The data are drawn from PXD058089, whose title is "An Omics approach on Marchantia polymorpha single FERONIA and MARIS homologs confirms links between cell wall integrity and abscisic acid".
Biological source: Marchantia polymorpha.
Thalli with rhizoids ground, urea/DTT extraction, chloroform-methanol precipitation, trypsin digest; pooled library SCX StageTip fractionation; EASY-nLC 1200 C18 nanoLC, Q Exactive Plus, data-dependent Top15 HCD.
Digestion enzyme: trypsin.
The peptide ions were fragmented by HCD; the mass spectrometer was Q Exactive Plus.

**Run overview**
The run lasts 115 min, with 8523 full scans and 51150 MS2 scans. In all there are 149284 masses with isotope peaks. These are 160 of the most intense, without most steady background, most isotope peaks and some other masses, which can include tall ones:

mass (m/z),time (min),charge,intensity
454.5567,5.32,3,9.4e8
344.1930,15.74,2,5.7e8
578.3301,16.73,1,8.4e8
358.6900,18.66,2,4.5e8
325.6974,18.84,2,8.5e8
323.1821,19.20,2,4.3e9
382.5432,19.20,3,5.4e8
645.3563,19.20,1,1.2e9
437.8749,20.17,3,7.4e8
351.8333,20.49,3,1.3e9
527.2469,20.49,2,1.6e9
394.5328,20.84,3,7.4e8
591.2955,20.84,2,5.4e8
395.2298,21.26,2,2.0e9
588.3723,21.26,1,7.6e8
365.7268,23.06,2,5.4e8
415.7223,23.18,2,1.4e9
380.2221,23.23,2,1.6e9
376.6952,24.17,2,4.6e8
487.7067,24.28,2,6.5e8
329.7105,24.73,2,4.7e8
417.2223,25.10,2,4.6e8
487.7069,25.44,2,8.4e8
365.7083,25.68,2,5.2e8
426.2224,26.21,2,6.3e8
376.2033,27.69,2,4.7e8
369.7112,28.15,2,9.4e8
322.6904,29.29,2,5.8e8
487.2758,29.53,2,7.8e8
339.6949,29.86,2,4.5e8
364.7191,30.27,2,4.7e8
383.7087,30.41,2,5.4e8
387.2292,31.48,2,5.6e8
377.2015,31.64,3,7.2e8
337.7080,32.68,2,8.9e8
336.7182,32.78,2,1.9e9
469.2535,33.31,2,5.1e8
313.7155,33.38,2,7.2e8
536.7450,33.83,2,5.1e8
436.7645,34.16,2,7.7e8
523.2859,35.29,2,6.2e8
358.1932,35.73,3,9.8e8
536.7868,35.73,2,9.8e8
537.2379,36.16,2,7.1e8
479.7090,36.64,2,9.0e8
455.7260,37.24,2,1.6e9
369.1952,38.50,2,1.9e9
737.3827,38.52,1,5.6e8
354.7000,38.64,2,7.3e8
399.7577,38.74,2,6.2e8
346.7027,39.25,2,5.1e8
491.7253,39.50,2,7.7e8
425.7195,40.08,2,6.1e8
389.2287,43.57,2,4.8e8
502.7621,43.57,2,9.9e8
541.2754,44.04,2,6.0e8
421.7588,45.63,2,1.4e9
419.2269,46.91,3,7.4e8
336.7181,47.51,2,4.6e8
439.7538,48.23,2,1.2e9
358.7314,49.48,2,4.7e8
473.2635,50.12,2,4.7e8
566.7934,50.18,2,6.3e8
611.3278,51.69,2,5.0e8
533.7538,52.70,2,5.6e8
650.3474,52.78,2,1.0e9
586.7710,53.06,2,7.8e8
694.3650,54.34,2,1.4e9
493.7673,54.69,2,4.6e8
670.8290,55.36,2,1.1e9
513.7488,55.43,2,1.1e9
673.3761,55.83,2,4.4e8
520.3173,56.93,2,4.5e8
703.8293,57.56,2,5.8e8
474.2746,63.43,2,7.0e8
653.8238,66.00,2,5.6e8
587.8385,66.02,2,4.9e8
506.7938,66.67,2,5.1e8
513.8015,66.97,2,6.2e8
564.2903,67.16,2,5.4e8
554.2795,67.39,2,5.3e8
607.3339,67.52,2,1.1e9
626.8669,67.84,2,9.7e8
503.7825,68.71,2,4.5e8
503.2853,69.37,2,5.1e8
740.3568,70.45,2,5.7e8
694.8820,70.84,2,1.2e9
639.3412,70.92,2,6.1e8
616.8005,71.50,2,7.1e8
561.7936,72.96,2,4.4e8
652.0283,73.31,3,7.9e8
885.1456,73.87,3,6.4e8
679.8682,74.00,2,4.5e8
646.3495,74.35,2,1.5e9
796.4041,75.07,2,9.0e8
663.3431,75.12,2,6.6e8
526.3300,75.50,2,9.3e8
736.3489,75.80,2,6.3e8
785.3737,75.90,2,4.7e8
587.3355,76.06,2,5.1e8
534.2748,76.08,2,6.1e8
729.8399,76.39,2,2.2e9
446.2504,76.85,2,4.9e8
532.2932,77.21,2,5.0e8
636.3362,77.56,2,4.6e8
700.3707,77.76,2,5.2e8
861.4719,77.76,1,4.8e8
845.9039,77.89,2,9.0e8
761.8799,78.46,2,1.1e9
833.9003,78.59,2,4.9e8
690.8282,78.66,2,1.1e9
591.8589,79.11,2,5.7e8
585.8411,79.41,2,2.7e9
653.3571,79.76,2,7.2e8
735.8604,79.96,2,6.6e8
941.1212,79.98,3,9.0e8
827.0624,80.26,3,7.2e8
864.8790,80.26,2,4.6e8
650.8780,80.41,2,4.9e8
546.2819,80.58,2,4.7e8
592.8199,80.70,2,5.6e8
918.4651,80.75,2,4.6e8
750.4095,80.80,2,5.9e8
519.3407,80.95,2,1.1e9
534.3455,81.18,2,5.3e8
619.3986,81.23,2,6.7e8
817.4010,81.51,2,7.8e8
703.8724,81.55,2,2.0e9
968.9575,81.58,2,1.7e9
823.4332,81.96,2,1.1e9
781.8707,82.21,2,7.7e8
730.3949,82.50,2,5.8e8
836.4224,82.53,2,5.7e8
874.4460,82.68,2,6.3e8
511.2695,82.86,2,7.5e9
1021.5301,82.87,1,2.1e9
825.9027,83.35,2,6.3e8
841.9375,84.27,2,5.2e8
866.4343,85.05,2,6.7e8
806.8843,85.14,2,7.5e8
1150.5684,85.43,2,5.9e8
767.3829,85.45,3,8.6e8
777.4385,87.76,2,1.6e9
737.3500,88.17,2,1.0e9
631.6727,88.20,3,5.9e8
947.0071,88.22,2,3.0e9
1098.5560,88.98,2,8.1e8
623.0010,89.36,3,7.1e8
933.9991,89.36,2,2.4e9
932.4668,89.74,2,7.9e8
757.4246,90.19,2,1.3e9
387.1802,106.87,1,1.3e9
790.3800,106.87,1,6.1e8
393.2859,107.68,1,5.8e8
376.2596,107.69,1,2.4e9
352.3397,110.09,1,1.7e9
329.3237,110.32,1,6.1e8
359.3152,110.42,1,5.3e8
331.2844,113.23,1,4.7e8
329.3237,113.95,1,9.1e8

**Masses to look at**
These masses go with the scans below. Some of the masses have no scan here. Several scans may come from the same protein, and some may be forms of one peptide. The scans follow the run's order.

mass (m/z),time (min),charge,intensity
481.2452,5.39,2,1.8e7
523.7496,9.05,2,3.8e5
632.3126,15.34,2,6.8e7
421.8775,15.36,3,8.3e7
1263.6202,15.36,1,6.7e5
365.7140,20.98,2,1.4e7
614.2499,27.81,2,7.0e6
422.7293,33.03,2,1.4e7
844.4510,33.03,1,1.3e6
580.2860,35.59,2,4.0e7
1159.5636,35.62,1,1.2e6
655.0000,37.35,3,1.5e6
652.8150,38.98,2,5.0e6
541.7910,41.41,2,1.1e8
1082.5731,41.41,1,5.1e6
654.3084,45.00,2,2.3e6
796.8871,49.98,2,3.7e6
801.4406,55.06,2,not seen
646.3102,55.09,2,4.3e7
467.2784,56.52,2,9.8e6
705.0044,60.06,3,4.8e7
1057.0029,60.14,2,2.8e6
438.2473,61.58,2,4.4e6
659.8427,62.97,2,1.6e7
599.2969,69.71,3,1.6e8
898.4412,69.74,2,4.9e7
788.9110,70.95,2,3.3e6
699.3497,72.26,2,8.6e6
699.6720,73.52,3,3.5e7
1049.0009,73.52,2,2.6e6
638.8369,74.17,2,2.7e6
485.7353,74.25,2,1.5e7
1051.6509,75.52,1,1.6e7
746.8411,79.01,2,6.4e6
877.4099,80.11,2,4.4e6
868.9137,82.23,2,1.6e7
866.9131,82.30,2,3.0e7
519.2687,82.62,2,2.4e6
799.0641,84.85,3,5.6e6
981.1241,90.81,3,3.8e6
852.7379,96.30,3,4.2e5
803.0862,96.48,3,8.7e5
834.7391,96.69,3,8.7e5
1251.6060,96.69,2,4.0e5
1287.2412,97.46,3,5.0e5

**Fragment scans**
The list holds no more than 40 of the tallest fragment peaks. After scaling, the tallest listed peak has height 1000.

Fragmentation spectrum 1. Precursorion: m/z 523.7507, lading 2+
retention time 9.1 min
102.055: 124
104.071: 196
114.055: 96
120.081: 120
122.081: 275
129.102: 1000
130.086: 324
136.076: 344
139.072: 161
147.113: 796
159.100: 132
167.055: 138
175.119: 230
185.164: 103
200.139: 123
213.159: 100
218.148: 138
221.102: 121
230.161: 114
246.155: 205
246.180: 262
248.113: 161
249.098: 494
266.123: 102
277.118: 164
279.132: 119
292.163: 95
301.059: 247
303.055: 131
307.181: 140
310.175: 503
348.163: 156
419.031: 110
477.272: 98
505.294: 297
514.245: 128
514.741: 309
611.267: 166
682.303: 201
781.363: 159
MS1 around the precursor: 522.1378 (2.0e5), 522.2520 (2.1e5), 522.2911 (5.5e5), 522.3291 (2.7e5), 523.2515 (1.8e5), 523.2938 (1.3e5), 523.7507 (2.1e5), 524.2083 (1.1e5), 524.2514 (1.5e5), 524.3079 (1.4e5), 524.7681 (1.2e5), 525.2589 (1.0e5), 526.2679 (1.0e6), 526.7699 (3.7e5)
Assignment: QHVAN(deam)DYAK - 95%
Peak identities:
129.10  y1-18
130.09  y1-17
136.08  imm(Y)
147.11  y1
200.14  y2-18
218.15  y2
248.11  b2-18
249.10  b2-17
266.12  b2
348.16  b3-17
514.74  precursor-18^2
611.27  y5
682.30  y6
781.36  y7

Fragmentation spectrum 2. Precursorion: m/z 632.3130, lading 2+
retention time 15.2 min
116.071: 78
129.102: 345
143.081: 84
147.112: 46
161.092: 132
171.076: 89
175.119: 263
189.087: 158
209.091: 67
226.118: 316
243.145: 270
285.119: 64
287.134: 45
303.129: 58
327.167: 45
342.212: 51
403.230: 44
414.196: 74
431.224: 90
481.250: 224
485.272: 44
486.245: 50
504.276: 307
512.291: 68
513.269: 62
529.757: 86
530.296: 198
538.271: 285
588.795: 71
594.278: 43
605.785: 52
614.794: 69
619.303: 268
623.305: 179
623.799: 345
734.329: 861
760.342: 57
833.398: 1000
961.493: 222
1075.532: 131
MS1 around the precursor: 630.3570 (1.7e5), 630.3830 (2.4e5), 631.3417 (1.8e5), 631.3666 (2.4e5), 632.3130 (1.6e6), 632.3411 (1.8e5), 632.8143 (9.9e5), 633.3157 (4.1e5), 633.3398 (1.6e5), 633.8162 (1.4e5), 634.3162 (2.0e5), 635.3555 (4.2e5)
Assignment: STNKVDDTVER - 99%
Peak identities:
161.09  a2
171.08  b2-18
175.12  y1
189.09  b2
243.15  internal NK
285.12  b3-18
287.13  y2-17
303.13  b3
342.21  internal NKV
403.23  y3
414.20  b4-17
431.22  b4
481.25  y8^2
504.28  y4
513.27  b5-17
529.76  y9-17^2
530.30  b5
538.27  y9^2
588.80  y10^2
619.30  y5
623.31  precursor-18^2
623.80  precursor-17^2
734.33  y6
760.34  b7
833.40  y7
961.49  y8
1075.53  y9

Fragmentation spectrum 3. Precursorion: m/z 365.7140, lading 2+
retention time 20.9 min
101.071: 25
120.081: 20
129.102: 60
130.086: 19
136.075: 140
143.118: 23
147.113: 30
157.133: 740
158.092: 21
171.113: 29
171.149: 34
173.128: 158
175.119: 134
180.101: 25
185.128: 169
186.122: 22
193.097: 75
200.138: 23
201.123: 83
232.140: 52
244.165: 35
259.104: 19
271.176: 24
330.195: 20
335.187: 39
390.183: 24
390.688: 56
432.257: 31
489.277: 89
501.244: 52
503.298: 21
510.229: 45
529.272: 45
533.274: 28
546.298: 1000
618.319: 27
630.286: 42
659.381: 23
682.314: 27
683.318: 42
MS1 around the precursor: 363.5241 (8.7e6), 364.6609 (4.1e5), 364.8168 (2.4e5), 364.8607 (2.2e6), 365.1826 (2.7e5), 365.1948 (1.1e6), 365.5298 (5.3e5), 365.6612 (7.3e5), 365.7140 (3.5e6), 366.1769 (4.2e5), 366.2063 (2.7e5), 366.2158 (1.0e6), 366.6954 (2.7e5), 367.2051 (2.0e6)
Assignment: ALGGGSIR - 99%
Peak identities:
143.12  internal LG-28
157.13  a2
158.09  y1-17
171.11  internal LG
173.13  internal SI-28
175.12  y1
185.13  b2
201.12  internal SI
259.10  internal GGGS
271.18  y2-17
330.20  y7^2
432.26  y4
489.28  y5
529.27  y6-17
546.30  y6
659.38  y7

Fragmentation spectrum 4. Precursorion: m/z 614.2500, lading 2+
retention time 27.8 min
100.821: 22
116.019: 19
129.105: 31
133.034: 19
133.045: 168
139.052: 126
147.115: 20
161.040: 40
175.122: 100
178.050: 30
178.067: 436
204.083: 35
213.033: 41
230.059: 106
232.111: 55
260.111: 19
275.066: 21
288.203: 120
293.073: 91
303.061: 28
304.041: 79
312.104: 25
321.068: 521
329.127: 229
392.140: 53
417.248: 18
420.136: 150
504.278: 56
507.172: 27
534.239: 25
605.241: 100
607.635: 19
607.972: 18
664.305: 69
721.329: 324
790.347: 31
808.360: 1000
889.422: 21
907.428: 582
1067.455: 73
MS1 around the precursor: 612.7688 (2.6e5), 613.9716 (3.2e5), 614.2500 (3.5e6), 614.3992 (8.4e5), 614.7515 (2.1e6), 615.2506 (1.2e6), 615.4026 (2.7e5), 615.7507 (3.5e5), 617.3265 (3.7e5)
Assignment: C(cam)C(cam)VSGC(cam)SEIR - 99%
Peak identities:
133.05  a1
288.20  y2
293.07  a2
303.06  b2-18
321.07  b2
392.14  a3
417.25  y3
420.14  b3
504.28  y4
507.17  b4
534.24  y9^2
605.24  precursor-18^2
664.31  y5
721.33  y6
790.35  y7-18
808.36  y7
889.42  y8-18
907.43  y8
1067.46  y9

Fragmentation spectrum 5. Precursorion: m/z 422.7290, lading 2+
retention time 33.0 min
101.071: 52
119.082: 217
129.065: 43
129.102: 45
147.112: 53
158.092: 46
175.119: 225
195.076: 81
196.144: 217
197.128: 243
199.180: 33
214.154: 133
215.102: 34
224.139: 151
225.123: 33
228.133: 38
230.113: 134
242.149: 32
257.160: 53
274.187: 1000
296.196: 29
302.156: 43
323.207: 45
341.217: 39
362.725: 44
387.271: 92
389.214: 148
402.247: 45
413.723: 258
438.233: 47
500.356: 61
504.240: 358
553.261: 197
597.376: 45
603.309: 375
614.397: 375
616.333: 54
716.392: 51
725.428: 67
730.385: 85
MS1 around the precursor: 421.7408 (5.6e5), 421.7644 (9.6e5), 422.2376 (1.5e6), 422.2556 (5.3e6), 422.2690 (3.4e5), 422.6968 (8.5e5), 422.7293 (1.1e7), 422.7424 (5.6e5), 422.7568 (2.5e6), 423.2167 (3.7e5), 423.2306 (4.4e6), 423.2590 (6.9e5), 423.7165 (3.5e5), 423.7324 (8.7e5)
Assignment: QLVDDVR - 99%
Peak identities:
101.07  a1
158.09  y1-17
175.12  y1
214.15  a2
215.10  internal VD
224.14  b2-18
225.12  b2-17
242.15  b2
257.16  y2-17
274.19  y2
302.16  y5^2
323.21  b3-18
341.22  b3
389.21  y3
413.72  precursor-18^2
438.23  b4-18
504.24  y4
553.26  b5-18
603.31  y5
716.39  y6

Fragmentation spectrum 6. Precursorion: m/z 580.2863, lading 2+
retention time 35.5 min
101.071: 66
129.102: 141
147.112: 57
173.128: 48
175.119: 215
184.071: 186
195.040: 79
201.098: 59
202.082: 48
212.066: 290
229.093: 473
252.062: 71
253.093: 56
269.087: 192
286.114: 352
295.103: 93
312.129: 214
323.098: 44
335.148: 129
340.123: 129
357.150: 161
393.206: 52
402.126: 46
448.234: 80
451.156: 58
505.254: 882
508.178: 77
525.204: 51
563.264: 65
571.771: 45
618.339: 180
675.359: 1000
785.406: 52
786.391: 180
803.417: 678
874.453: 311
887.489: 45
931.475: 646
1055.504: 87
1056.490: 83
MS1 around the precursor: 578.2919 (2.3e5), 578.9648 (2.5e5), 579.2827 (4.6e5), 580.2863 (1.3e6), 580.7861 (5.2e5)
Assignment: NNGAQGIGLC(cam)R - 99%
Peak identities:
101.07  imm(Q)
175.12  y1
201.10  a2
212.07  b2-17
229.09  b2
269.09  b3-17
286.11  b3
335.15  y2
340.12  b4-17
357.15  b4
448.23  y3
505.25  y4
525.20  b6-17
571.77  precursor-17^2
618.34  y5
675.36  y6
786.39  y7-17
803.42  y7
874.45  y8
931.48  y9

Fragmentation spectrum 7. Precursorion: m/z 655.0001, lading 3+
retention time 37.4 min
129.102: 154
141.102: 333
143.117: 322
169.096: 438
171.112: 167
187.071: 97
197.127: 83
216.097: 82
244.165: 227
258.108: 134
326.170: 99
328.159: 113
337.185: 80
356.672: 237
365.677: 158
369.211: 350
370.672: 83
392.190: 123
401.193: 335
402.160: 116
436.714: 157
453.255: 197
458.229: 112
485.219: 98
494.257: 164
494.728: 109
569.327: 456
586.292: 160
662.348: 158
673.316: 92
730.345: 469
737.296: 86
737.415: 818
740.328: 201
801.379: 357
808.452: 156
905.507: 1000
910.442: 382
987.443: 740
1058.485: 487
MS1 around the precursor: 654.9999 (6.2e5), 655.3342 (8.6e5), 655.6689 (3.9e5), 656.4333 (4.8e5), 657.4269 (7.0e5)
Assignment: RATEGASGAADAPAPAPVEPK - 99%
Peak identities:
129.10  y1-18
141.10  internal AP-28
169.10  internal AP
187.07  internal EG
197.13  internal PV
216.10  internal GAS
244.17  y2
258.11  internal EGA
326.17  internal PVE
328.16  b7-18^2
337.19  internal APAP
356.67  b8-18^2
365.68  b8^2
369.21  y7^2
392.19  b9-18^2
401.19  b9^2
436.71  b10^2
453.26  y9^2
458.23  b4
485.22  b11-18^2
494.26  internal PAPVE
569.33  y5
586.29  b6
673.32  b7
730.35  b8
737.42  y7
801.38  b9
808.45  y8
905.51  y9
987.44  b11
1058.49  b12

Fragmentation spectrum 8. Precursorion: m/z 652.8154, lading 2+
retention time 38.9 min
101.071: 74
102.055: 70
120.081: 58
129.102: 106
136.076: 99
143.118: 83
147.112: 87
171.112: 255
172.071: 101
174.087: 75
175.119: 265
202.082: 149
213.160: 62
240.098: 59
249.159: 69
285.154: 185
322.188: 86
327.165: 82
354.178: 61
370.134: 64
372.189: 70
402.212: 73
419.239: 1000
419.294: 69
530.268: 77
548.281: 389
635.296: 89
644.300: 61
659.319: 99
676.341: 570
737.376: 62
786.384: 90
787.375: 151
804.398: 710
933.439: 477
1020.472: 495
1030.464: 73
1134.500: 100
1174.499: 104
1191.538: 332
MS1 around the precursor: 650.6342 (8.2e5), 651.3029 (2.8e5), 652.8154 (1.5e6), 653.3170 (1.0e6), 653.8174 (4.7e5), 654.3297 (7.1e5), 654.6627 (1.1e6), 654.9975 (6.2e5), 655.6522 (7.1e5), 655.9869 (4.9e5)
Assignment: LGNSEQQEPFR - 99%
Peak identities:
101.07  imm(Q)
102.06  imm(E)
120.08  imm(F)
143.12  a2
171.11  b2
172.07  internal GN
174.09  internal NS-28
175.12  y1
202.08  internal NS
285.15  b3
322.19  y2
354.18  b4-18
372.19  b4
402.21  y3-17
419.24  y3
530.27  y4-18
548.28  y4
644.30  precursor-17^2
659.32  y5-17
676.34  y5
786.38  y6-18
787.38  y6-17
804.40  y6
933.44  y7
1020.47  y8
1174.50  y10-17
1191.54  y10

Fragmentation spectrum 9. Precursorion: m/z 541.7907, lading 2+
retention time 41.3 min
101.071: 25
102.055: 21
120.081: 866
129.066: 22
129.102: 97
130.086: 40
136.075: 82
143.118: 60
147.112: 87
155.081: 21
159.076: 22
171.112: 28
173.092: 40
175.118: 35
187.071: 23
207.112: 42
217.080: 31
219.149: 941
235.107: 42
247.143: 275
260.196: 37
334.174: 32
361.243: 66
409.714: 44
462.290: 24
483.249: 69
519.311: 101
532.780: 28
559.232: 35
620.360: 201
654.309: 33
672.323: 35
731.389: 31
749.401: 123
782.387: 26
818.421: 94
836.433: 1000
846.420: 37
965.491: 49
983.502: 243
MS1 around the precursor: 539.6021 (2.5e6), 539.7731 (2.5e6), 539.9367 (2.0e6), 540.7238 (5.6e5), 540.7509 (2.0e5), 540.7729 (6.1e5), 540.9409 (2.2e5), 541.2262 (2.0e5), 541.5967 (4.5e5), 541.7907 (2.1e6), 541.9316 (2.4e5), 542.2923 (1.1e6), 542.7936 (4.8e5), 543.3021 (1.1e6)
Assignment: VFSETGTTLK - 99%
Peak identities:
102.06  imm(E)
120.08  imm(F)
129.10  y1-18
130.09  y1-17
147.11  y1
159.08  internal TG
207.11  internal FS-28
217.08  internal SE
219.15  a2
235.11  internal FS
247.14  b2
260.20  y2
334.17  b3
361.24  y3
409.71  y8-18^2
462.29  y4
483.25  y9-18^2
519.31  y5
532.78  precursor-18^2
620.36  y6
731.39  y7-18
749.40  y7
818.42  y8-18
836.43  y8
965.49  y9-18
983.50  y9

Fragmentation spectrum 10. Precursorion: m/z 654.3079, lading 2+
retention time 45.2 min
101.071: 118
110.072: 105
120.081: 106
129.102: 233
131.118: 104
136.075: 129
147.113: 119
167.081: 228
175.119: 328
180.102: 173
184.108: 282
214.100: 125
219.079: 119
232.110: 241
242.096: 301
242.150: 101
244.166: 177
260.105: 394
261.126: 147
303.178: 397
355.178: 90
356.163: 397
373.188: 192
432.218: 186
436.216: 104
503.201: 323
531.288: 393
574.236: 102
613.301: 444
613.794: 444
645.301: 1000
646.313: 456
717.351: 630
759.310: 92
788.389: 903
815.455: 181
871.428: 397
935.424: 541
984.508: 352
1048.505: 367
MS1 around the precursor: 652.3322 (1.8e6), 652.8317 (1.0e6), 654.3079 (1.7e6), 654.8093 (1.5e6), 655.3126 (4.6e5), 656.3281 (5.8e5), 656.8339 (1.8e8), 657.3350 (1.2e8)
Assignment: QMIM(ox)AADVEQR - 99%
Peak identities:
101.07  a1
175.12  y1
219.08  internal M(ox)A
232.11  a2
242.10  b2-18
260.11  b2
261.13  internal IM(ox)
303.18  y2
355.18  b3-18
356.16  b3-17
373.19  b3
432.22  y3
503.20  b4-17
531.29  y4
574.24  b5-17
645.30  precursor-18^2
646.31  y5
717.35  y6
759.31  b7-18
788.39  y7
871.43  y8-64
935.42  y8
984.51  y9-64
1048.51  y9

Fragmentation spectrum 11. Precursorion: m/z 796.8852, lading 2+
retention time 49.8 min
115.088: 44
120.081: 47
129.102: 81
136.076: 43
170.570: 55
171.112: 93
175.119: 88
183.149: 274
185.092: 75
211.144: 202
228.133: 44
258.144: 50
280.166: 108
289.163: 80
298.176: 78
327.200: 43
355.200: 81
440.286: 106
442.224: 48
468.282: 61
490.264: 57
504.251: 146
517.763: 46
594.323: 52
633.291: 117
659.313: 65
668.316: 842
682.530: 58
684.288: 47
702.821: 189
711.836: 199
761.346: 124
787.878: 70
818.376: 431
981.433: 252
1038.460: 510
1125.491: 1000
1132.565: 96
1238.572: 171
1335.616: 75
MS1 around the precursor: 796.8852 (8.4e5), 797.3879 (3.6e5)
Assignment: LGSPISGYGQESQNR - 99%
Peak identities:
136.08  imm(Y)
171.11  b2
175.12  y1
183.15  internal PI-28
185.09  internal SP
211.14  internal PI
258.14  b3
280.17  internal SPI-18
289.16  y2
298.18  internal SPI
327.20  a4
355.20  b4
440.29  a5
468.28  b5
504.25  y4
594.32  b7-18
633.29  y5
659.31  y12-18^2
668.32  y12^2
702.82  y13-18^2
711.84  y13^2
761.35  y6
787.88  precursor-18^2
818.38  y7
981.43  y8
1038.46  y9
1125.49  y10
1238.57  y11
1335.62  y12

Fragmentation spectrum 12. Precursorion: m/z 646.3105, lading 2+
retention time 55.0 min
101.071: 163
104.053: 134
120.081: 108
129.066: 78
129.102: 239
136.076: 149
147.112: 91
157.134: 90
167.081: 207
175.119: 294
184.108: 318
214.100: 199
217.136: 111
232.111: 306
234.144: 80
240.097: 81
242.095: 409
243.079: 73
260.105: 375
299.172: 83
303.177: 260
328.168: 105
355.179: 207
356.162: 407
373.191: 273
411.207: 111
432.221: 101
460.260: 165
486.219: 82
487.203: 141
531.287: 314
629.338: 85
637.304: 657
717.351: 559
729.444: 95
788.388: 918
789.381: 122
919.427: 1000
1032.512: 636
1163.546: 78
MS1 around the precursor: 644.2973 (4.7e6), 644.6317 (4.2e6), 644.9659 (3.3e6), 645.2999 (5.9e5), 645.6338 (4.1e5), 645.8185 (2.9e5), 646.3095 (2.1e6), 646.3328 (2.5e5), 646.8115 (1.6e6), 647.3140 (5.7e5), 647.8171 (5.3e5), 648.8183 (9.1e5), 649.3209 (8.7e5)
Relative to scan 10, this peptide measures about 15.99 Da lighter. Shared peaks include that scan's b2, b3, y1, y2, y3, y4, y6 and y7. Moved by the same mass: scan 10's y8 to 919.43, y9 to 1032.51.
Assignment: QMIMAADVEQR - 99%
Peak identities:
101.07  a1
104.05  imm(M)
175.12  y1
232.11  a2
242.10  b2-18
243.08  b2-17
260.11  b2
303.18  y2
355.18  b3-18
356.16  b3-17
373.19  b3
432.22  y3
486.22  b4-18
487.20  b4-17
531.29  y4
637.30  precursor-18^2
717.35  y6
788.39  y7
919.43  y8
1032.51  y9
1163.55  y10

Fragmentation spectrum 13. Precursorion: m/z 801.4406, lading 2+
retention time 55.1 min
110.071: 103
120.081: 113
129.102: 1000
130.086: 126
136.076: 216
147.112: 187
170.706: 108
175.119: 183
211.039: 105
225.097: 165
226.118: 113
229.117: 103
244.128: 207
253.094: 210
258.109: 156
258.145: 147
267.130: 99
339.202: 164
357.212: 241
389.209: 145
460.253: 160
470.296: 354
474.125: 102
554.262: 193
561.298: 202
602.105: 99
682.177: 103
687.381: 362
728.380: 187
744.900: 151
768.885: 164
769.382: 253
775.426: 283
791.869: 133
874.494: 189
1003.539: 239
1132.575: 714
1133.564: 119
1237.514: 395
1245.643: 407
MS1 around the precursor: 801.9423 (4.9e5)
Assignment: IDKIEEVTLTANQK - 99%
Peak identities:
129.10  y1-18
130.09  y1-17
147.11  y1
229.12  b2
244.13  internal DK
258.15  y2-17
339.20  b3-18
357.21  b3
389.21  y3
460.25  y4
470.30  b4
561.30  y5
687.38  y12^2
728.38  b6
744.90  y13^2
775.43  y7
874.49  y8
1003.54  y9
1132.58  y10

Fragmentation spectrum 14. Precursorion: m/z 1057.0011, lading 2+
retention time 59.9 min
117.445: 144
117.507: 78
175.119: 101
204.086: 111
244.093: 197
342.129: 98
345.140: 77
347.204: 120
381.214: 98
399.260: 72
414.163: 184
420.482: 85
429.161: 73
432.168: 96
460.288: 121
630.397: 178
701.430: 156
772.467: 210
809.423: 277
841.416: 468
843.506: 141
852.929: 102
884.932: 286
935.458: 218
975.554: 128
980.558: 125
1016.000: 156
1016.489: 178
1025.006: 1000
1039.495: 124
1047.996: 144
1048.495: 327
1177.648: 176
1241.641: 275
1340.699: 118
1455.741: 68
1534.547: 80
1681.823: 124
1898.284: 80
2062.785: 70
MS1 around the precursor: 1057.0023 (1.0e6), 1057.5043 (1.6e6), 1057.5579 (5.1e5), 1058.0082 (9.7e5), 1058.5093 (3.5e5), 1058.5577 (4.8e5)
Assignment: NETSPEDVGGM(ox)HAAAGILTAR - 99%
Peak identities:
175.12  y1
244.09  b2
342.13  internal PED
345.14  b3
347.20  y3
399.26  internal ILTA
414.16  b4-18
429.16  internal SPED
432.17  b4
460.29  y4
630.40  y6
701.43  y7
772.47  y8
809.42  y17-64^2
841.42  y17^2
843.51  y9
884.93  y18^2
935.46  y19^2
980.56  y10
1025.01  precursor-64^2
1048.00  precursor-18^2
1048.50  precursor-17^2
1177.65  y13-64
1241.64  y13
1340.70  y14
1455.74  y15
1681.82  y17

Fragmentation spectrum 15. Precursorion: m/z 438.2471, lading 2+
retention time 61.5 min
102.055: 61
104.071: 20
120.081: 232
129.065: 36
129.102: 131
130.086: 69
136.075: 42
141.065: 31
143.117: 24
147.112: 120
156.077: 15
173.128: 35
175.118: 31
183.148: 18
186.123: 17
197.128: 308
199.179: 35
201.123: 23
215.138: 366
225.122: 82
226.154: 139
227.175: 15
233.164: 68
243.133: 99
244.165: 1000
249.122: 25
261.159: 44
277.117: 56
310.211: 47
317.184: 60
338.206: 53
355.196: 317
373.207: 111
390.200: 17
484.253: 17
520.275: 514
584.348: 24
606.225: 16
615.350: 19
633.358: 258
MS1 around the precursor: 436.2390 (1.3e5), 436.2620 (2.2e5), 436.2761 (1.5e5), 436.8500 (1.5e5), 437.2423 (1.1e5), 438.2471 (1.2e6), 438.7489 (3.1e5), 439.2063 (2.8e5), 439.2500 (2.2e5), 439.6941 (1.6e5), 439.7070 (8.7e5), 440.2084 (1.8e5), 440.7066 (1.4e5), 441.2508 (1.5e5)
Assignment: ELIFEPK - 99%
Peak identities:
102.06  a1
120.08  imm(F)
129.10  y1-18
130.09  y1-17
147.11  y1
199.18  internal LI-28
215.14  a2
225.12  b2-18
226.15  y2-18
227.18  internal LI
233.16  internal IF-28
243.13  b2
244.17  y2
249.12  internal FE-28
261.16  internal IF
277.12  internal FE
317.18  y5^2
338.21  b3-18
355.20  y3-18
373.21  y3
390.20  internal IFE
520.28  y4
615.35  y5-18
633.36  y5

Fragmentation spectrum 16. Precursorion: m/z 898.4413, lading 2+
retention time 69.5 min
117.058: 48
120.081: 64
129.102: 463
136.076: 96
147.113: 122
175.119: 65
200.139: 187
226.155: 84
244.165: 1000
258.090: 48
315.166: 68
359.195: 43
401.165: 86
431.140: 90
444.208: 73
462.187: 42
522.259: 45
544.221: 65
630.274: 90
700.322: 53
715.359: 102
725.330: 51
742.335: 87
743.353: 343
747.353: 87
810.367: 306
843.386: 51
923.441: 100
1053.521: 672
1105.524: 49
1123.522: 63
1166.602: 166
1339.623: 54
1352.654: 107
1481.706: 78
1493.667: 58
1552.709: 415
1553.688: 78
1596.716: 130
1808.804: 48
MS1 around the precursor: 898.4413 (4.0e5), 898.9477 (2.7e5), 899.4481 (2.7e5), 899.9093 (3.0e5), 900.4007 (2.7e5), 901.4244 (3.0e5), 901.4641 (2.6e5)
Assignment: AKDEGELPLTGYYDPK - 99%
Peak identities:
129.10  y1-18
136.08  imm(Y)
147.11  y1
200.14  b2
226.16  y2-18
244.17  y2
315.17  b3
359.20  y3
431.14  internal DEGE
444.21  b4
522.26  y4
630.27  b6
715.36  a7
742.34  y6
743.35  b7
843.39  y7
1053.52  y9
1166.60  y10
1352.65  y12
1481.71  y13
1552.71  b14
1596.72  y14

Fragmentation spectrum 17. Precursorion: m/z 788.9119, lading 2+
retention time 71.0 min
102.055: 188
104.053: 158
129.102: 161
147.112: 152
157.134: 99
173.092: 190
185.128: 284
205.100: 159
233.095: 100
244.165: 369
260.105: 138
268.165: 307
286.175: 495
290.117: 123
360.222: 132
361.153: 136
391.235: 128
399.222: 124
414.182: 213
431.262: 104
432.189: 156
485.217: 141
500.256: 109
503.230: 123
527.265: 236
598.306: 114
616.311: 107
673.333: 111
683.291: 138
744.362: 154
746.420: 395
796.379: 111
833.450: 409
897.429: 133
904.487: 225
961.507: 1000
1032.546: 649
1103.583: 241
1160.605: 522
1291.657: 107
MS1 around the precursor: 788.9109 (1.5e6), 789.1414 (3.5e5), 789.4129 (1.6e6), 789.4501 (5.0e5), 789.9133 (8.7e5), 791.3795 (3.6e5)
Assignment: IATMGAAGASPFAAAAAK - 99%
Peak identities:
104.05  imm(M)
129.10  y1-18
147.11  y1
157.13  a2
173.09  internal AT
185.13  b2
205.10  internal TM-28
233.10  internal TM
260.11  internal MGA
268.17  b3-18
286.18  b3
290.12  internal TMG
360.22  y4
361.15  internal ATMG
431.26  y5
527.27  b6-18
598.31  b7-18
616.31  b7
673.33  b8
746.42  y8
833.45  y9
904.49  y10
961.51  y11
1032.55  y12
1103.58  y13
1160.61  y14

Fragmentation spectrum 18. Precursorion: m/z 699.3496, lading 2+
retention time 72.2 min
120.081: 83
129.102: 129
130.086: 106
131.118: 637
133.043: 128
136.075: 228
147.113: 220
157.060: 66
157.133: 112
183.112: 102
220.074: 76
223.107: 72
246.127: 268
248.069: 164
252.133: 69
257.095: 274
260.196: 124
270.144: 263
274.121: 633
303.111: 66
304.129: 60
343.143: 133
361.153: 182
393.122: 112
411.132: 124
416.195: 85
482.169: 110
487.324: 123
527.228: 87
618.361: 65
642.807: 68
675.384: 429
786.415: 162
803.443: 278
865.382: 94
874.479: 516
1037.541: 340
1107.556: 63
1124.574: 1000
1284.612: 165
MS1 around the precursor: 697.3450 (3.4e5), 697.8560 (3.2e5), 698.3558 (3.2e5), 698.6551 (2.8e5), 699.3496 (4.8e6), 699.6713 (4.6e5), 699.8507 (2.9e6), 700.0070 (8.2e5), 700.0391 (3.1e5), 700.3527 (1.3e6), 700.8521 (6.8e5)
Assignment: IC(cam)SYAQGMNLIK - 99%
Peak identities:
129.10  y1-18
130.09  y1-17
133.04  imm(C(cam))
136.08  imm(Y)
147.11  y1
220.07  internal C(cam)S-28
246.13  a2
248.07  internal C(cam)S
260.20  y2
274.12  b2
303.11  internal GMN
343.14  b3-18
361.15  b3
393.12  internal C(cam)SY-18
411.13  internal C(cam)SY
416.20  internal GMNL
482.17  internal C(cam)SYA
487.32  y4
618.36  y5
642.81  y11^2
675.38  y6
786.42  y7-17
803.44  y7
874.48  y8
1037.54  y9
1107.56  y10-17
1124.57  y10
1284.61  y11

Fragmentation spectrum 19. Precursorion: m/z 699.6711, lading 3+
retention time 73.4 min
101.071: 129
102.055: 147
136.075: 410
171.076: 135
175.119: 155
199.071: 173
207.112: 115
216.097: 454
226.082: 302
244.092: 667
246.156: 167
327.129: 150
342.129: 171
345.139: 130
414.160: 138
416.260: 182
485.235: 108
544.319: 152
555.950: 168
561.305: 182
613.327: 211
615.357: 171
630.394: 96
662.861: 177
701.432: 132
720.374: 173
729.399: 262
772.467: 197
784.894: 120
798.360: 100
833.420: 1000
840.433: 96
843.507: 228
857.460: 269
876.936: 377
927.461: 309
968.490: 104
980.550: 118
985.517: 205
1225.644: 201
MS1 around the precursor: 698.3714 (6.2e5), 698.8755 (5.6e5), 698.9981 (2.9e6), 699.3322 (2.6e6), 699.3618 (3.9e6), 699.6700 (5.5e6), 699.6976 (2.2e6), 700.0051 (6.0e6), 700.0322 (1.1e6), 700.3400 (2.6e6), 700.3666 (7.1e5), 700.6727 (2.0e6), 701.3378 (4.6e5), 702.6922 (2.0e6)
Relative to scan 14, the neutral mass is about 16.00 Da lighter. Recurring here: that scan's b2, b3, y1, y6, y7, y8 and y9. Moved by the same mass, divided by the ion's charge: scan 14's y13 to 1225.64, y17^2 to 833.42, y18^2 to 876.94, y19^2 to 927.46.
Assignment: NETSPEDVGGMHAAAGILTAR - 99%
Peak identities:
102.06  imm(E)
175.12  y1
216.10  a2
226.08  b2-18
244.09  b2
246.16  y2
327.13  b3-18
342.13  internal PED
345.14  b3
414.16  b4-18
613.33  y13^2
630.39  y6
662.86  y14^2
701.43  y7
720.37  y15^2
772.47  y8
784.89  y16^2
833.42  y17^2
843.51  y9
876.94  y18^2
927.46  y19^2
1225.64  y13
Further peaks fit a co-eluting peptide: IGANEPSELSIQQNAQGLAR, 3+, precursor 699.36. Ions: y4 416.26, b5 485.24, y5 544.32, y6 615.36, y7 729.40, b8 798.36, y8 857.46, y9 985.52

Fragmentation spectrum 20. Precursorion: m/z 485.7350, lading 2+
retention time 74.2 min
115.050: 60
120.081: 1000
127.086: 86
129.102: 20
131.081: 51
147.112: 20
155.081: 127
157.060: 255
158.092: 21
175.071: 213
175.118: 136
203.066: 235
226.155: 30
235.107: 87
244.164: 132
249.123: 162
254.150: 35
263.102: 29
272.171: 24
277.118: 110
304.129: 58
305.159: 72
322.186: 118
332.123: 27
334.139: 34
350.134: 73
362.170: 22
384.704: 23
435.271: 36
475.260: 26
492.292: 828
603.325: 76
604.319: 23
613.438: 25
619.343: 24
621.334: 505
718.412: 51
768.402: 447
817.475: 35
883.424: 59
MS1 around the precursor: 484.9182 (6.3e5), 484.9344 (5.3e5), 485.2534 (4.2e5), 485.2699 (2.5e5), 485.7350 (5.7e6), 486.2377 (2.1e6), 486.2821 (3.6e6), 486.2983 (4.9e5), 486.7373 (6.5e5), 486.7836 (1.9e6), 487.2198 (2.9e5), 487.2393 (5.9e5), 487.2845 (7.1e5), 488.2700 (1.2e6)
Assignment: SDFEGIFR - 99%
Peak identities:
120.08  imm(F)
158.09  y1-17
175.07  a2
175.12  y1
203.07  b2
235.11  internal DF-28
249.12  internal FE-28
263.10  internal DF
277.12  internal FE
305.16  y2-17
322.19  y2
332.12  b3-18
334.14  internal FEG
350.13  b3
384.70  y6^2
435.27  y3
475.26  y4-17
492.29  y4
603.33  y5-18
621.33  y5
768.40  y6
883.42  y7

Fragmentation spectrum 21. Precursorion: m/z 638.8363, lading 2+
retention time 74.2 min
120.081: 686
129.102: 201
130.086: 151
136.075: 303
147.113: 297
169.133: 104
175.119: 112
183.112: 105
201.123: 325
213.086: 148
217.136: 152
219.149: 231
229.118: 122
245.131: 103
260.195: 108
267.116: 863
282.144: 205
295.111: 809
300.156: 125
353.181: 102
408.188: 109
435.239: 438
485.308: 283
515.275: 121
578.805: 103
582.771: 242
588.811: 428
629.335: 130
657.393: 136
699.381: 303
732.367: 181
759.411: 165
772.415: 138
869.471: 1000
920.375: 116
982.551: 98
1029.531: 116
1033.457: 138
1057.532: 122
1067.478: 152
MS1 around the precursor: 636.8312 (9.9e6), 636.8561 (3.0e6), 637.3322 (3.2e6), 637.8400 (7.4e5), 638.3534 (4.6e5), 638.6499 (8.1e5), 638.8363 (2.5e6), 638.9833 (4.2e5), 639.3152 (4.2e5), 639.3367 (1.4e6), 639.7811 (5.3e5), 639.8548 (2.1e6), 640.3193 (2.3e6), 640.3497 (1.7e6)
Assignment: MYLPDATPAGLK - 99%
Peak identities:
129.10  y1-18
130.09  y1-17
136.08  imm(Y)
147.11  y1
213.09  internal PD
260.20  y2
267.12  a2
295.11  b2
435.24  y9^2
485.31  y5
657.39  y7
772.42  y8
869.47  y9
982.55  y10

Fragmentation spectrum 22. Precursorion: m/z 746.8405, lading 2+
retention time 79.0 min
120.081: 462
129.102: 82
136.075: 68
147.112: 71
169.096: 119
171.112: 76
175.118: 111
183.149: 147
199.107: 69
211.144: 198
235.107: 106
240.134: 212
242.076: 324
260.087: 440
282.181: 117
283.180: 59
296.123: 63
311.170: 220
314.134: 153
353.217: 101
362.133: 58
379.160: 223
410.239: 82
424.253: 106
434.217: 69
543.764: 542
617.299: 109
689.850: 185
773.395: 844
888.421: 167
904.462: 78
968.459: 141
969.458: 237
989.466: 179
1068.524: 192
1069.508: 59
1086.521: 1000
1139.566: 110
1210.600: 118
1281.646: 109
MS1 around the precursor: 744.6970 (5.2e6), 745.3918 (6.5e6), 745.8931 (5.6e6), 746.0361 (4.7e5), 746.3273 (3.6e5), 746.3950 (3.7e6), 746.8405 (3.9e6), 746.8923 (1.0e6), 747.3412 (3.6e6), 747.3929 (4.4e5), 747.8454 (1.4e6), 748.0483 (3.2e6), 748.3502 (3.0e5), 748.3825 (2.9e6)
Assignment: GSDFPTDPLEQMR - 99%
Peak identities:
120.08  imm(F)
171.11  internal PT-28
175.12  y1
183.15  internal PL-28
199.11  internal PT
211.14  internal PL
242.08  b3-18
260.09  b3
296.12  internal PTD-18
314.13  internal PTD
434.22  y3
543.76  y9^2
617.30  y10^2
773.40  y6
888.42  y7
989.47  y8
1086.52  y9

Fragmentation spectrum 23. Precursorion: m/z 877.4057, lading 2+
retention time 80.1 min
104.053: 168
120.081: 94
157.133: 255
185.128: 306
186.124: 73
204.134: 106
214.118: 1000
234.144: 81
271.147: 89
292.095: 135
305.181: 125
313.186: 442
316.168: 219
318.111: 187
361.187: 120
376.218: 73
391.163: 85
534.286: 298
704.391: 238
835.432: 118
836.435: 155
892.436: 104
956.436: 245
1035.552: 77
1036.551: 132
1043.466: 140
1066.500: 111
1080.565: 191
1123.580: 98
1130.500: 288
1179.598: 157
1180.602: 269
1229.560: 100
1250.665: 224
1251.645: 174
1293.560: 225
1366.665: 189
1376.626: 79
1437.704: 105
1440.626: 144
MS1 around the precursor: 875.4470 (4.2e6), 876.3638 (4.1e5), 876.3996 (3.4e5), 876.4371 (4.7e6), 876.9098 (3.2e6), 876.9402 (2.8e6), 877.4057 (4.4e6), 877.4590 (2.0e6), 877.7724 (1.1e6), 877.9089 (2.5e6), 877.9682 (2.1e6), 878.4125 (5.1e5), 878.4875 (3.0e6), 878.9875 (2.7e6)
Assignment: VNVFYSSPSM(ox)YLDSK picked at isotope +1 - 90%
Peak identities:
104.05  imm(M)
120.08  imm(F)
186.12  a2
214.12  b2
234.14  y2
313.19  b3
361.19  internal NVF
892.44  y8-64
956.44  y8
1043.47  y9
1066.50  y10-64
1130.50  y10
1229.56  y11-64
1293.56  y11
1376.63  y12-64
1440.63  y12

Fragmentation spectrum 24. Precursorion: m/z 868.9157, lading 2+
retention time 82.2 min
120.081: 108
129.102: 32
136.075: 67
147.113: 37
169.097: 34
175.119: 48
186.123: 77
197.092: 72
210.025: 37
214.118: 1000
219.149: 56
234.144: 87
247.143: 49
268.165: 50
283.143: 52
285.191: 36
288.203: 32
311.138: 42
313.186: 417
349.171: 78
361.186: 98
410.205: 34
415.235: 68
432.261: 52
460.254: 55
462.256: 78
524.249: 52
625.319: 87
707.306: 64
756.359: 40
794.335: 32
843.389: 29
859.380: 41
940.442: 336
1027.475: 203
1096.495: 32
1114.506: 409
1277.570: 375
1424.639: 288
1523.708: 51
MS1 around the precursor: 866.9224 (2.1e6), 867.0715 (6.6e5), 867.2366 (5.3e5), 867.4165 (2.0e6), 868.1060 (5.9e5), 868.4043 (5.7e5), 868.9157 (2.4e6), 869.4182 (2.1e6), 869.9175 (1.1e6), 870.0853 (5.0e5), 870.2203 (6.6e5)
Assignment: VNVFYSSPSMYLDSK - 99%
Peak identities:
120.08  imm(F)
129.10  y1-18
136.08  imm(Y)
147.11  y1
186.12  a2
197.09  b2-17
214.12  b2
219.15  internal VF-28
234.14  y2
247.14  internal VF
283.14  internal FY-28
285.19  a3
311.14  internal FY
313.19  b3
349.17  y3
361.19  internal NVF
410.21  internal VFY
432.26  a4
460.25  b4
462.26  y4
524.25  internal NVFY
625.32  y5
707.31  internal PSMYLD
756.36  y6
843.39  y7
940.44  y8
1027.48  y9
1096.50  y10-18
1114.51  y10
1277.57  y11
1424.64  y12
1523.71  y13

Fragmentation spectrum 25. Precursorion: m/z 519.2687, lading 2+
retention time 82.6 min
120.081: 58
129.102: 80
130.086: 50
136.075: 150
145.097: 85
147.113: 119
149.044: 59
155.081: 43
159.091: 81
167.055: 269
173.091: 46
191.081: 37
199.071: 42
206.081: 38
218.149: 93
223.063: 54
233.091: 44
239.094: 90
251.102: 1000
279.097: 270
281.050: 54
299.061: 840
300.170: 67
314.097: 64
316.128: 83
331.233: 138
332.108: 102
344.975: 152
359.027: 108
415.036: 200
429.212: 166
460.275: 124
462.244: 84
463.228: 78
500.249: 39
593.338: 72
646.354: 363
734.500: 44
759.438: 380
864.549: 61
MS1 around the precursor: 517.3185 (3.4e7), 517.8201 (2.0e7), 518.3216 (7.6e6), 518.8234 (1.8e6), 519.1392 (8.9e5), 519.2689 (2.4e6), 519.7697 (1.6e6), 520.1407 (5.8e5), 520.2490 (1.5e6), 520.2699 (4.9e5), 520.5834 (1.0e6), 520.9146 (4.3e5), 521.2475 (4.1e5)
Assignment: DYLWELAK - 99%
Peak identities:
129.10  y1-18
130.09  y1-17
136.08  imm(Y)
147.11  y1
159.09  imm(W)
218.15  y2
251.10  a2
279.10  b2
300.17  internal LW
316.13  internal WE
331.23  y3
429.21  internal LWE
460.28  y4
500.25  internal WELA
646.35  y5
759.44  y6

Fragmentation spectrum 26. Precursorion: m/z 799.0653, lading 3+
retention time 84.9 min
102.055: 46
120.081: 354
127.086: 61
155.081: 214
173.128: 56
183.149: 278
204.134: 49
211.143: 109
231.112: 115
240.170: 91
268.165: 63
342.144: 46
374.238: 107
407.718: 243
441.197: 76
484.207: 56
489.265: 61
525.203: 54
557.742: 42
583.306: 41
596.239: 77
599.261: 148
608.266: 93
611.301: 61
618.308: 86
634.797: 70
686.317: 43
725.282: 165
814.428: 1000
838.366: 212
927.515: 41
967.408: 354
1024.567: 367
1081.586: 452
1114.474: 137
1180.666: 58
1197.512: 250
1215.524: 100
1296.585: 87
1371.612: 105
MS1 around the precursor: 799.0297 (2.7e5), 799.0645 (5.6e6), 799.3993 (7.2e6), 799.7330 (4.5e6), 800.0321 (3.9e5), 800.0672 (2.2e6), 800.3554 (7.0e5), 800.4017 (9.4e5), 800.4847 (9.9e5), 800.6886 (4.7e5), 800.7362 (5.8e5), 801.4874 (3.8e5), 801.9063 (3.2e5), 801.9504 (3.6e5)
Assignment: SNADHAEIEFTVGPIPVEDGLGK - 99%
Peak identities:
102.06  imm(E)
120.08  imm(F)
127.09  internal GP-28
155.08  internal GP
183.15  internal PI-28
204.13  y2
211.14  internal PI
268.17  internal GPI
374.24  y4
407.72  y8^2
441.20  internal PVED
484.21  b9^2
489.27  y5
525.20  b5
557.74  b10^2
596.24  b6
599.26  b11-18^2
608.27  b11^2
611.30  internal PVEDGL
618.31  y6
725.28  b7
814.43  y8
838.37  b8
927.52  y9
967.41  b9
1024.57  y10
1081.59  y11
1114.47  b10
1197.51  b11-18
1215.52  b11
1296.59  b12-18
1371.61  b13

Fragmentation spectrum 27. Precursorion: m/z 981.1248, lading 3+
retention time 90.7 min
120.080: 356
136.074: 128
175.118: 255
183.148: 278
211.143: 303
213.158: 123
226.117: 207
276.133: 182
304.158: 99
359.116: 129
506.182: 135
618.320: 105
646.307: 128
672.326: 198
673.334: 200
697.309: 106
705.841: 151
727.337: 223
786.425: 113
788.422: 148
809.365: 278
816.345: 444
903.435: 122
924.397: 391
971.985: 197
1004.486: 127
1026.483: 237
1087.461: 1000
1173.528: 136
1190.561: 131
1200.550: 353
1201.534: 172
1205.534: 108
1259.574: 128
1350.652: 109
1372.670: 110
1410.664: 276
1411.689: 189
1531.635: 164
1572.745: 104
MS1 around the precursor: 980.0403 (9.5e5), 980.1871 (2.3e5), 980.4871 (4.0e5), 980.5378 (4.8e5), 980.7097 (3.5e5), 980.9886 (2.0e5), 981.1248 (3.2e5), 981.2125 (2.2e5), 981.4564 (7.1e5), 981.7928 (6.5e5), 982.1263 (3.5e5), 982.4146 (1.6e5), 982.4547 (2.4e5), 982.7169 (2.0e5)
Assignment: YDIHSEAPLFQDDPLLYDYNVEER - 90%
Peak identities:
120.08  imm(F)
136.07  imm(Y)
175.12  y1
183.15  internal PL-28
211.14  internal PL
276.13  internal FQ
304.16  y2
359.12  internal QDD
506.18  internal FQDD
646.31  y5
705.84  y11^2
809.37  y6
816.35  b7
924.40  y7
1026.48  b9
1087.46  y8
1173.53  b10
1200.55  y9
1205.53  b20^2
1410.66  y11
1531.64  b13

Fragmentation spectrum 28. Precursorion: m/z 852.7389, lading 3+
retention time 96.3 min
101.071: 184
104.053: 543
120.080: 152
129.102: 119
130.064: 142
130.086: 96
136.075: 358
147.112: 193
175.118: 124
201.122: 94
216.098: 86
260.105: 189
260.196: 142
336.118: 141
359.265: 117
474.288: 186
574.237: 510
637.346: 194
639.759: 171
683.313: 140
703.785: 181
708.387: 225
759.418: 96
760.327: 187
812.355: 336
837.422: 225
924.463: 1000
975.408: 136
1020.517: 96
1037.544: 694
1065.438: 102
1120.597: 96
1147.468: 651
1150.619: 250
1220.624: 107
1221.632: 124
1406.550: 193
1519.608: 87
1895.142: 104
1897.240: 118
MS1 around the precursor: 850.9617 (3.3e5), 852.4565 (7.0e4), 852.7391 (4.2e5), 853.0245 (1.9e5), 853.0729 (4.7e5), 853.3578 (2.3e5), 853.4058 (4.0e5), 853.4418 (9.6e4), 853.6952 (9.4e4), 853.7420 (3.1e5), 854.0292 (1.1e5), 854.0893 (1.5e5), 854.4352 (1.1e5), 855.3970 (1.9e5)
Assignment: M(ox)IHN(deam)GIEYGDMQLISEAYDVLK - 85%; else MIH(ox)N(deam)GIEYGDMQLISEAYDVLK - 10%
Positional isomers that this scan does not fully resolve.
Peak identities (best match):
101.07  imm(Q)
104.05  imm(M)
129.10  y1-18
130.09  y1-17
136.08  imm(Y)
147.11  y1
201.12  internal IS
260.11  internal MQ
260.20  y2
336.12  internal YGD
359.27  y3
474.29  y4
574.24  b10^2
637.35  y5
639.76  b11^2
683.31  b6
703.79  b12^2
708.39  y6
760.33  b13^2
812.36  b7
837.42  y7
924.46  y8
975.41  b8
1020.52  y9-17
1037.54  y9
1147.47  b10
1150.62  y10
1406.55  b12

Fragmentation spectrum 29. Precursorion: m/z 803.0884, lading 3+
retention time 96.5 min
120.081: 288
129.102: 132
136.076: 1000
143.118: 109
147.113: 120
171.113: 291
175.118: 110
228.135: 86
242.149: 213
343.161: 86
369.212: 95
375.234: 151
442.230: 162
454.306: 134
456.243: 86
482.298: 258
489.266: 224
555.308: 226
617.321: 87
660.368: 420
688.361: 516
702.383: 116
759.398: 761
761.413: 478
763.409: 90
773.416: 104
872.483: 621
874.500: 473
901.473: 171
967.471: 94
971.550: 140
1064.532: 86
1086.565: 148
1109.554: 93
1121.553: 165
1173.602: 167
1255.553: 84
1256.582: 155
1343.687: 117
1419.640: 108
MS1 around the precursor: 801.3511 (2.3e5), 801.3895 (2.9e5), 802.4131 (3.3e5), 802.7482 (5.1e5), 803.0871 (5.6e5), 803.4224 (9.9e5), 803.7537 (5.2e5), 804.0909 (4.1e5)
Assignment: VAAAEIFAQYGLSDVIAAQNIDK - 99%
Peak identities:
120.08  imm(F)
129.10  y1-18
136.08  imm(Y)
143.12  a2
147.11  y1
171.11  b2
228.14  internal NI
242.15  b3
343.16  internal NID
442.23  b5
489.27  y4
555.31  b6
617.32  y5
688.36  y6
702.38  b7
759.40  y7
773.42  b8
872.48  y8
901.47  b9
971.55  y9
1064.53  b10
1086.57  y10
1121.55  b11
1173.60  y11

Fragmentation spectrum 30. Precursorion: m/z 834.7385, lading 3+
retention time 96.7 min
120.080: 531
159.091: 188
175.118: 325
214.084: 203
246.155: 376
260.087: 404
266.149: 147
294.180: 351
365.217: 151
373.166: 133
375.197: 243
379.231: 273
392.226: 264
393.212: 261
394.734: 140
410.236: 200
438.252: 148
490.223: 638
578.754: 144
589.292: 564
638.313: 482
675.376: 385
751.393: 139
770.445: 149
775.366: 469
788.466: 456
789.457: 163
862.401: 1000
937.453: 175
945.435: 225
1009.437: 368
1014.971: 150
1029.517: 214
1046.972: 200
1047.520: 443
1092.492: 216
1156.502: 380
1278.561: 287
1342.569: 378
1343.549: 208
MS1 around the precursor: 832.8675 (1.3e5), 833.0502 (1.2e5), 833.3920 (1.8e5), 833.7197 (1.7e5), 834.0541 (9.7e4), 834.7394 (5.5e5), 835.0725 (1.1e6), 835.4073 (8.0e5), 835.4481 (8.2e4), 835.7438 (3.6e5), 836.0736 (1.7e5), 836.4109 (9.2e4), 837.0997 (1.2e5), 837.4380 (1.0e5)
Assignment: QPLAPPAISGDLGEFM(ox)SWVDEAR - 99%
Peak identities:
120.08  imm(F)
159.09  imm(W)
175.12  y1
246.16  y2
260.09  internal SGD
266.15  internal APP
373.17  internal ISGD
375.20  y3
379.23  internal PLAP
392.23  b4-18
393.21  b4-17
410.24  b4
490.22  y4
578.75  y9^2
589.29  y5
675.38  b7
770.45  b8-18
775.37  y6
788.47  b8
862.40  y7
945.44  y8-64
1009.44  y8
1029.52  b11-18
1046.97  y19^2
1156.50  y9
1278.56  y11-64
1342.57  y11

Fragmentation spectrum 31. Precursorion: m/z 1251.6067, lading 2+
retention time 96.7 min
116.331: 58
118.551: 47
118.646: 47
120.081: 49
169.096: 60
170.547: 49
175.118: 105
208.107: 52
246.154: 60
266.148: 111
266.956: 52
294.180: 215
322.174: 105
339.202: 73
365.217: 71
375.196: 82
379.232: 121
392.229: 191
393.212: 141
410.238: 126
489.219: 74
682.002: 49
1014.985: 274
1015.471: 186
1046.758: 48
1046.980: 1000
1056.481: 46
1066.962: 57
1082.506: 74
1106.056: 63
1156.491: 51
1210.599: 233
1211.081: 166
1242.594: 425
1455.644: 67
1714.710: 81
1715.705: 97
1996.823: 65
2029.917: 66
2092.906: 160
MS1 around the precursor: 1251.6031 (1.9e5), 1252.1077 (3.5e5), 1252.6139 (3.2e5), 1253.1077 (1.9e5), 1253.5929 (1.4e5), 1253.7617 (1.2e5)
The same neutral mass as scan 30, in a different charge state and at about the same time. Recurring here: that scan's b4, y1, y2, y3, y9 and y19^2.
Assignment: QPLAPPAISGDLGEFM(ox)SWVDEAR - 90%
Peak identities:
120.08  imm(F)
169.10  internal AP
175.12  y1
208.11  b2-18
246.15  y2
266.15  internal APP
322.17  b3-17
339.20  b3
375.20  y3
379.23  internal PLAP
392.23  b4-18
393.21  b4-17
410.24  b4
1014.99  y19-64^2
1046.98  y19^2
1082.51  y20^2
1156.49  y9
1242.59  precursor-18^2
1455.64  y12
1714.71  y15
1715.71  y15+i

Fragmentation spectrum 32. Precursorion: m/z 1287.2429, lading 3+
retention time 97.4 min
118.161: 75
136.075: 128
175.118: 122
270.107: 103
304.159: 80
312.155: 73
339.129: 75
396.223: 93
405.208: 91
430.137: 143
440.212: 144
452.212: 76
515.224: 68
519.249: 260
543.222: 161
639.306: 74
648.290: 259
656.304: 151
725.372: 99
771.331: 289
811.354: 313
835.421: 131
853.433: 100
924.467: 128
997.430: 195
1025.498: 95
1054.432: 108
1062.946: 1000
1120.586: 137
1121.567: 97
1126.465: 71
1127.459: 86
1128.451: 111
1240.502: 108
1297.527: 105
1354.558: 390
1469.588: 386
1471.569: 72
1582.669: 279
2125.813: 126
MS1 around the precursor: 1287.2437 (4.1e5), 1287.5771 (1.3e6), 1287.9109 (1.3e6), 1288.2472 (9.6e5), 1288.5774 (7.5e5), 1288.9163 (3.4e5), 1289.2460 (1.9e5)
Assignment: AGAPVDQTIATLSSYMEPGDC(cam)IIDGGNEWYENTER - 99%
Peak identities:
136.08  imm(Y)
175.12  y1
270.11  internal PGD
304.16  y2
312.16  internal PVD
396.22  b5
405.21  y3
430.14  internal PGDC(cam)
440.21  internal PVDQ
519.25  y4
543.22  internal PGDC(cam)I
639.31  b7
648.29  y5
656.30  internal PGDC(cam)II
811.35  y6
835.42  b9-18
853.43  b9
924.47  b10
997.43  y7
1054.43  y18-17^2
1062.95  y18^2
1120.59  b12-18
1121.57  b12-17
1126.47  y8
1127.46  y19^2
1240.50  y9
1297.53  y10
1354.56  y11
1469.59  y12
1582.67  y13

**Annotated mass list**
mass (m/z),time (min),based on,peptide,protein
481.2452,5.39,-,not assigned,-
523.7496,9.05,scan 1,QHVAN(deam)DYAK,Alpha-mannosidase (A0AAF6B9P5)
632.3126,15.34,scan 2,STNKVDDTVER,"6-phosphogluconate dehydrogenase, decarboxylating (A0AAF6BSN3)"
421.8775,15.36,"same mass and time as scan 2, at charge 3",STNKVDDTVER,"6-phosphogluconate dehydrogenase, decarboxylating (A0AAF6BSN3)"
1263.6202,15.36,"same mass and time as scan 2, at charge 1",STNKVDDTVER,"6-phosphogluconate dehydrogenase, decarboxylating (A0AAF6BSN3)"
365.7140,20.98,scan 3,ALGGGSIR,Alpha-mannosidase (A0AAF6B9P5)
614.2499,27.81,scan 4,C(cam)C(cam)VSGC(cam)SEIR,"pyruvate, phosphate dikinase (A0A176VEY9)"
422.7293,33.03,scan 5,QLVDDVR,"6-phosphogluconate dehydrogenase, decarboxylating (A0AAF6BSN3)"
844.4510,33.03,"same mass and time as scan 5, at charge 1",QLVDDVR,"6-phosphogluconate dehydrogenase, decarboxylating (A0AAF6BSN3)"
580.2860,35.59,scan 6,NNGAQGIGLC(cam)R,"pyruvate, phosphate dikinase (A0A176VEY9)"
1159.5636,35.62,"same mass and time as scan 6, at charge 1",NNGAQGIGLC(cam)R,"pyruvate, phosphate dikinase (A0A176VEY9)"
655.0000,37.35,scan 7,RATEGASGAADAPAPAPVEPK,G domain-containing protein (A0A176VCC6)
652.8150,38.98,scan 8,LGNSEQQEPFR,G domain-containing protein (A0A176VCC6)
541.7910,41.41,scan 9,VFSETGTTLK,"pyruvate, phosphate dikinase (A0A176VEY9)"
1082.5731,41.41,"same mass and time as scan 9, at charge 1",VFSETGTTLK,"pyruvate, phosphate dikinase (A0A176VEY9)"
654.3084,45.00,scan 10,QMIM(ox)AADVEQR,"pyruvate, phosphate dikinase (A0A176VEY9)"
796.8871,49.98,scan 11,LGSPISGYGQESQNR,Mitochondrial import inner membrane translocase subunit Tim21 (A0A176VLG7)
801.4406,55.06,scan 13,IDKIEEVTLTANQK,Alpha-mannosidase (A0AAF6B9P5)
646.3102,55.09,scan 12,QMIMAADVEQR,"pyruvate, phosphate dikinase (A0A176VEY9)"
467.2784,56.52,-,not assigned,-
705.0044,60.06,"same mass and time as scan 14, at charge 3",NETSPEDVGGM(ox)HAAAGILTAR,"pyruvate, phosphate dikinase (A0A176VEY9)"
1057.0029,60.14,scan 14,NETSPEDVGGM(ox)HAAAGILTAR,"pyruvate, phosphate dikinase (A0A176VEY9)"
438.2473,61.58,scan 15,ELIFEPK,Mitochondrial import inner membrane translocase subunit Tim21 (A0A176VLG7)
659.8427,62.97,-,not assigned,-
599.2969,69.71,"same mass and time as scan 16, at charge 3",AKDEGELPLTGYYDPK,"6-phosphogluconate dehydrogenase, decarboxylating (A0AAF6BSN3)"
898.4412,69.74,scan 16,AKDEGELPLTGYYDPK,"6-phosphogluconate dehydrogenase, decarboxylating (A0AAF6BSN3)"
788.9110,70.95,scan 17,IATMGAAGASPFAAAAAK,G domain-containing protein (A0A176VCC6)
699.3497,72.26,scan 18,IC(cam)SYAQGMNLIK,"6-phosphogluconate dehydrogenase, decarboxylating (A0AAF6BSN3)"
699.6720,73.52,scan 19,NETSPEDVGGMHAAAGILTAR,"pyruvate, phosphate dikinase (A0A176VEY9)"
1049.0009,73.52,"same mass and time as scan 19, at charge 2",NETSPEDVGGMHAAAGILTAR,"pyruvate, phosphate dikinase (A0A176VEY9)"
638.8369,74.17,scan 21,MYLPDATPAGLK,Lipoxygenase (A0A176VGX1)
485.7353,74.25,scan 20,SDFEGIFR,"pyruvate, phosphate dikinase (A0A176VEY9)"
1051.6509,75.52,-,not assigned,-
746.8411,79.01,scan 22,GSDFPTDPLEQMR,"pyruvate, phosphate dikinase (A0A176VEY9)"
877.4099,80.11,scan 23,VNVFYSSPSM(ox)YLDSK picked at isotope +1,Alpha-mannosidase (A0AAF6B9P5)
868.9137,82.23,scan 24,VNVFYSSPSMYLDSK,Alpha-mannosidase (A0AAF6B9P5)
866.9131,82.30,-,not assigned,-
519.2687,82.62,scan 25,DYLWELAK,Lipoxygenase (A0A176VGX1)
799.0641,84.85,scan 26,SNADHAEIEFTVGPIPVEDGLGK,Alpha-mannosidase (A0AAF6B9P5)
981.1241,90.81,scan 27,YDIHSEAPLFQDDPLLYDYNVEER,Alpha-mannosidase (A0AAF6B9P5)
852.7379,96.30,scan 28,M(ox)IHN(deam)GIEYGDMQLISEAYDVLK (site uncertain),"6-phosphogluconate dehydrogenase, decarboxylating (A0AAF6BSN3)"
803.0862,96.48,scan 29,VAAAEIFAQYGLSDVIAAQNIDK,"6-phosphogluconate dehydrogenase, decarboxylating (A0AAF6BSN3)"
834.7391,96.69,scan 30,QPLAPPAISGDLGEFM(ox)SWVDEAR,"pyruvate, phosphate dikinase (A0A176VEY9)"
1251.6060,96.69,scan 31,QPLAPPAISGDLGEFM(ox)SWVDEAR,"pyruvate, phosphate dikinase (A0A176VEY9)"
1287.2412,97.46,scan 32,AGAPVDQTIATLSSYMEPGDC(cam)IIDGGNEWYENTER,"6-phosphogluconate dehydrogenase, decarboxylating (A0AAF6BSN3)"

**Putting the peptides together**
- Scans 1, 3, 13, 23, 24, 26 and 27: 6 peptides of Alpha-mannosidase (Mp_4g13950, A0AAF6B9P5). These scans cover residues 263-286, 339-353, 440-448, 753-775, 846-853 and 1002-1015 of its 1063 residues.
- Scans 2, 5, 16, 18, 28, 29 and 32: 7 peptides of 6-phosphogluconate dehydrogenase, decarboxylating (Mp_6g16320, A0AAF6BSN3). These scans cover residues 38-64, 82-116, 189-210, 303-325, 327-333 and 341-352 of its 492 residues.
- Scans 4, 6, 9, 10, 12, 14, 19, 20, 22, 30 and 31: 8 peptides of pyruvate, phosphate dikinase (AXG93_4273s1040, A0A176VEY9). These scans cover residues 409-421, 645-665, 682-691, 726-748, 767-777, 794-804, 817-824 and 946-955 of its 1090 residues.
- Scans 7, 8 and 17: 3 peptides of G domain-containing protein (AXG93_625s1030, A0A176VCC6). These scans cover residues 200-220, 454-471 and 614-624 of its 636 residues.
- Scans 11 and 15: 2 peptides of Mitochondrial import inner membrane translocase subunit Tim21 (AXG93_203s1190, A0A176VLG7). These scans cover residues 241-247 and 290-304 of its 383 residues.
- Scans 21 and 25: 2 peptides of Lipoxygenase (AXG93_1847s1470, A0A176VGX1). These scans cover residues 185-196 and 529-536 of its 892 residues.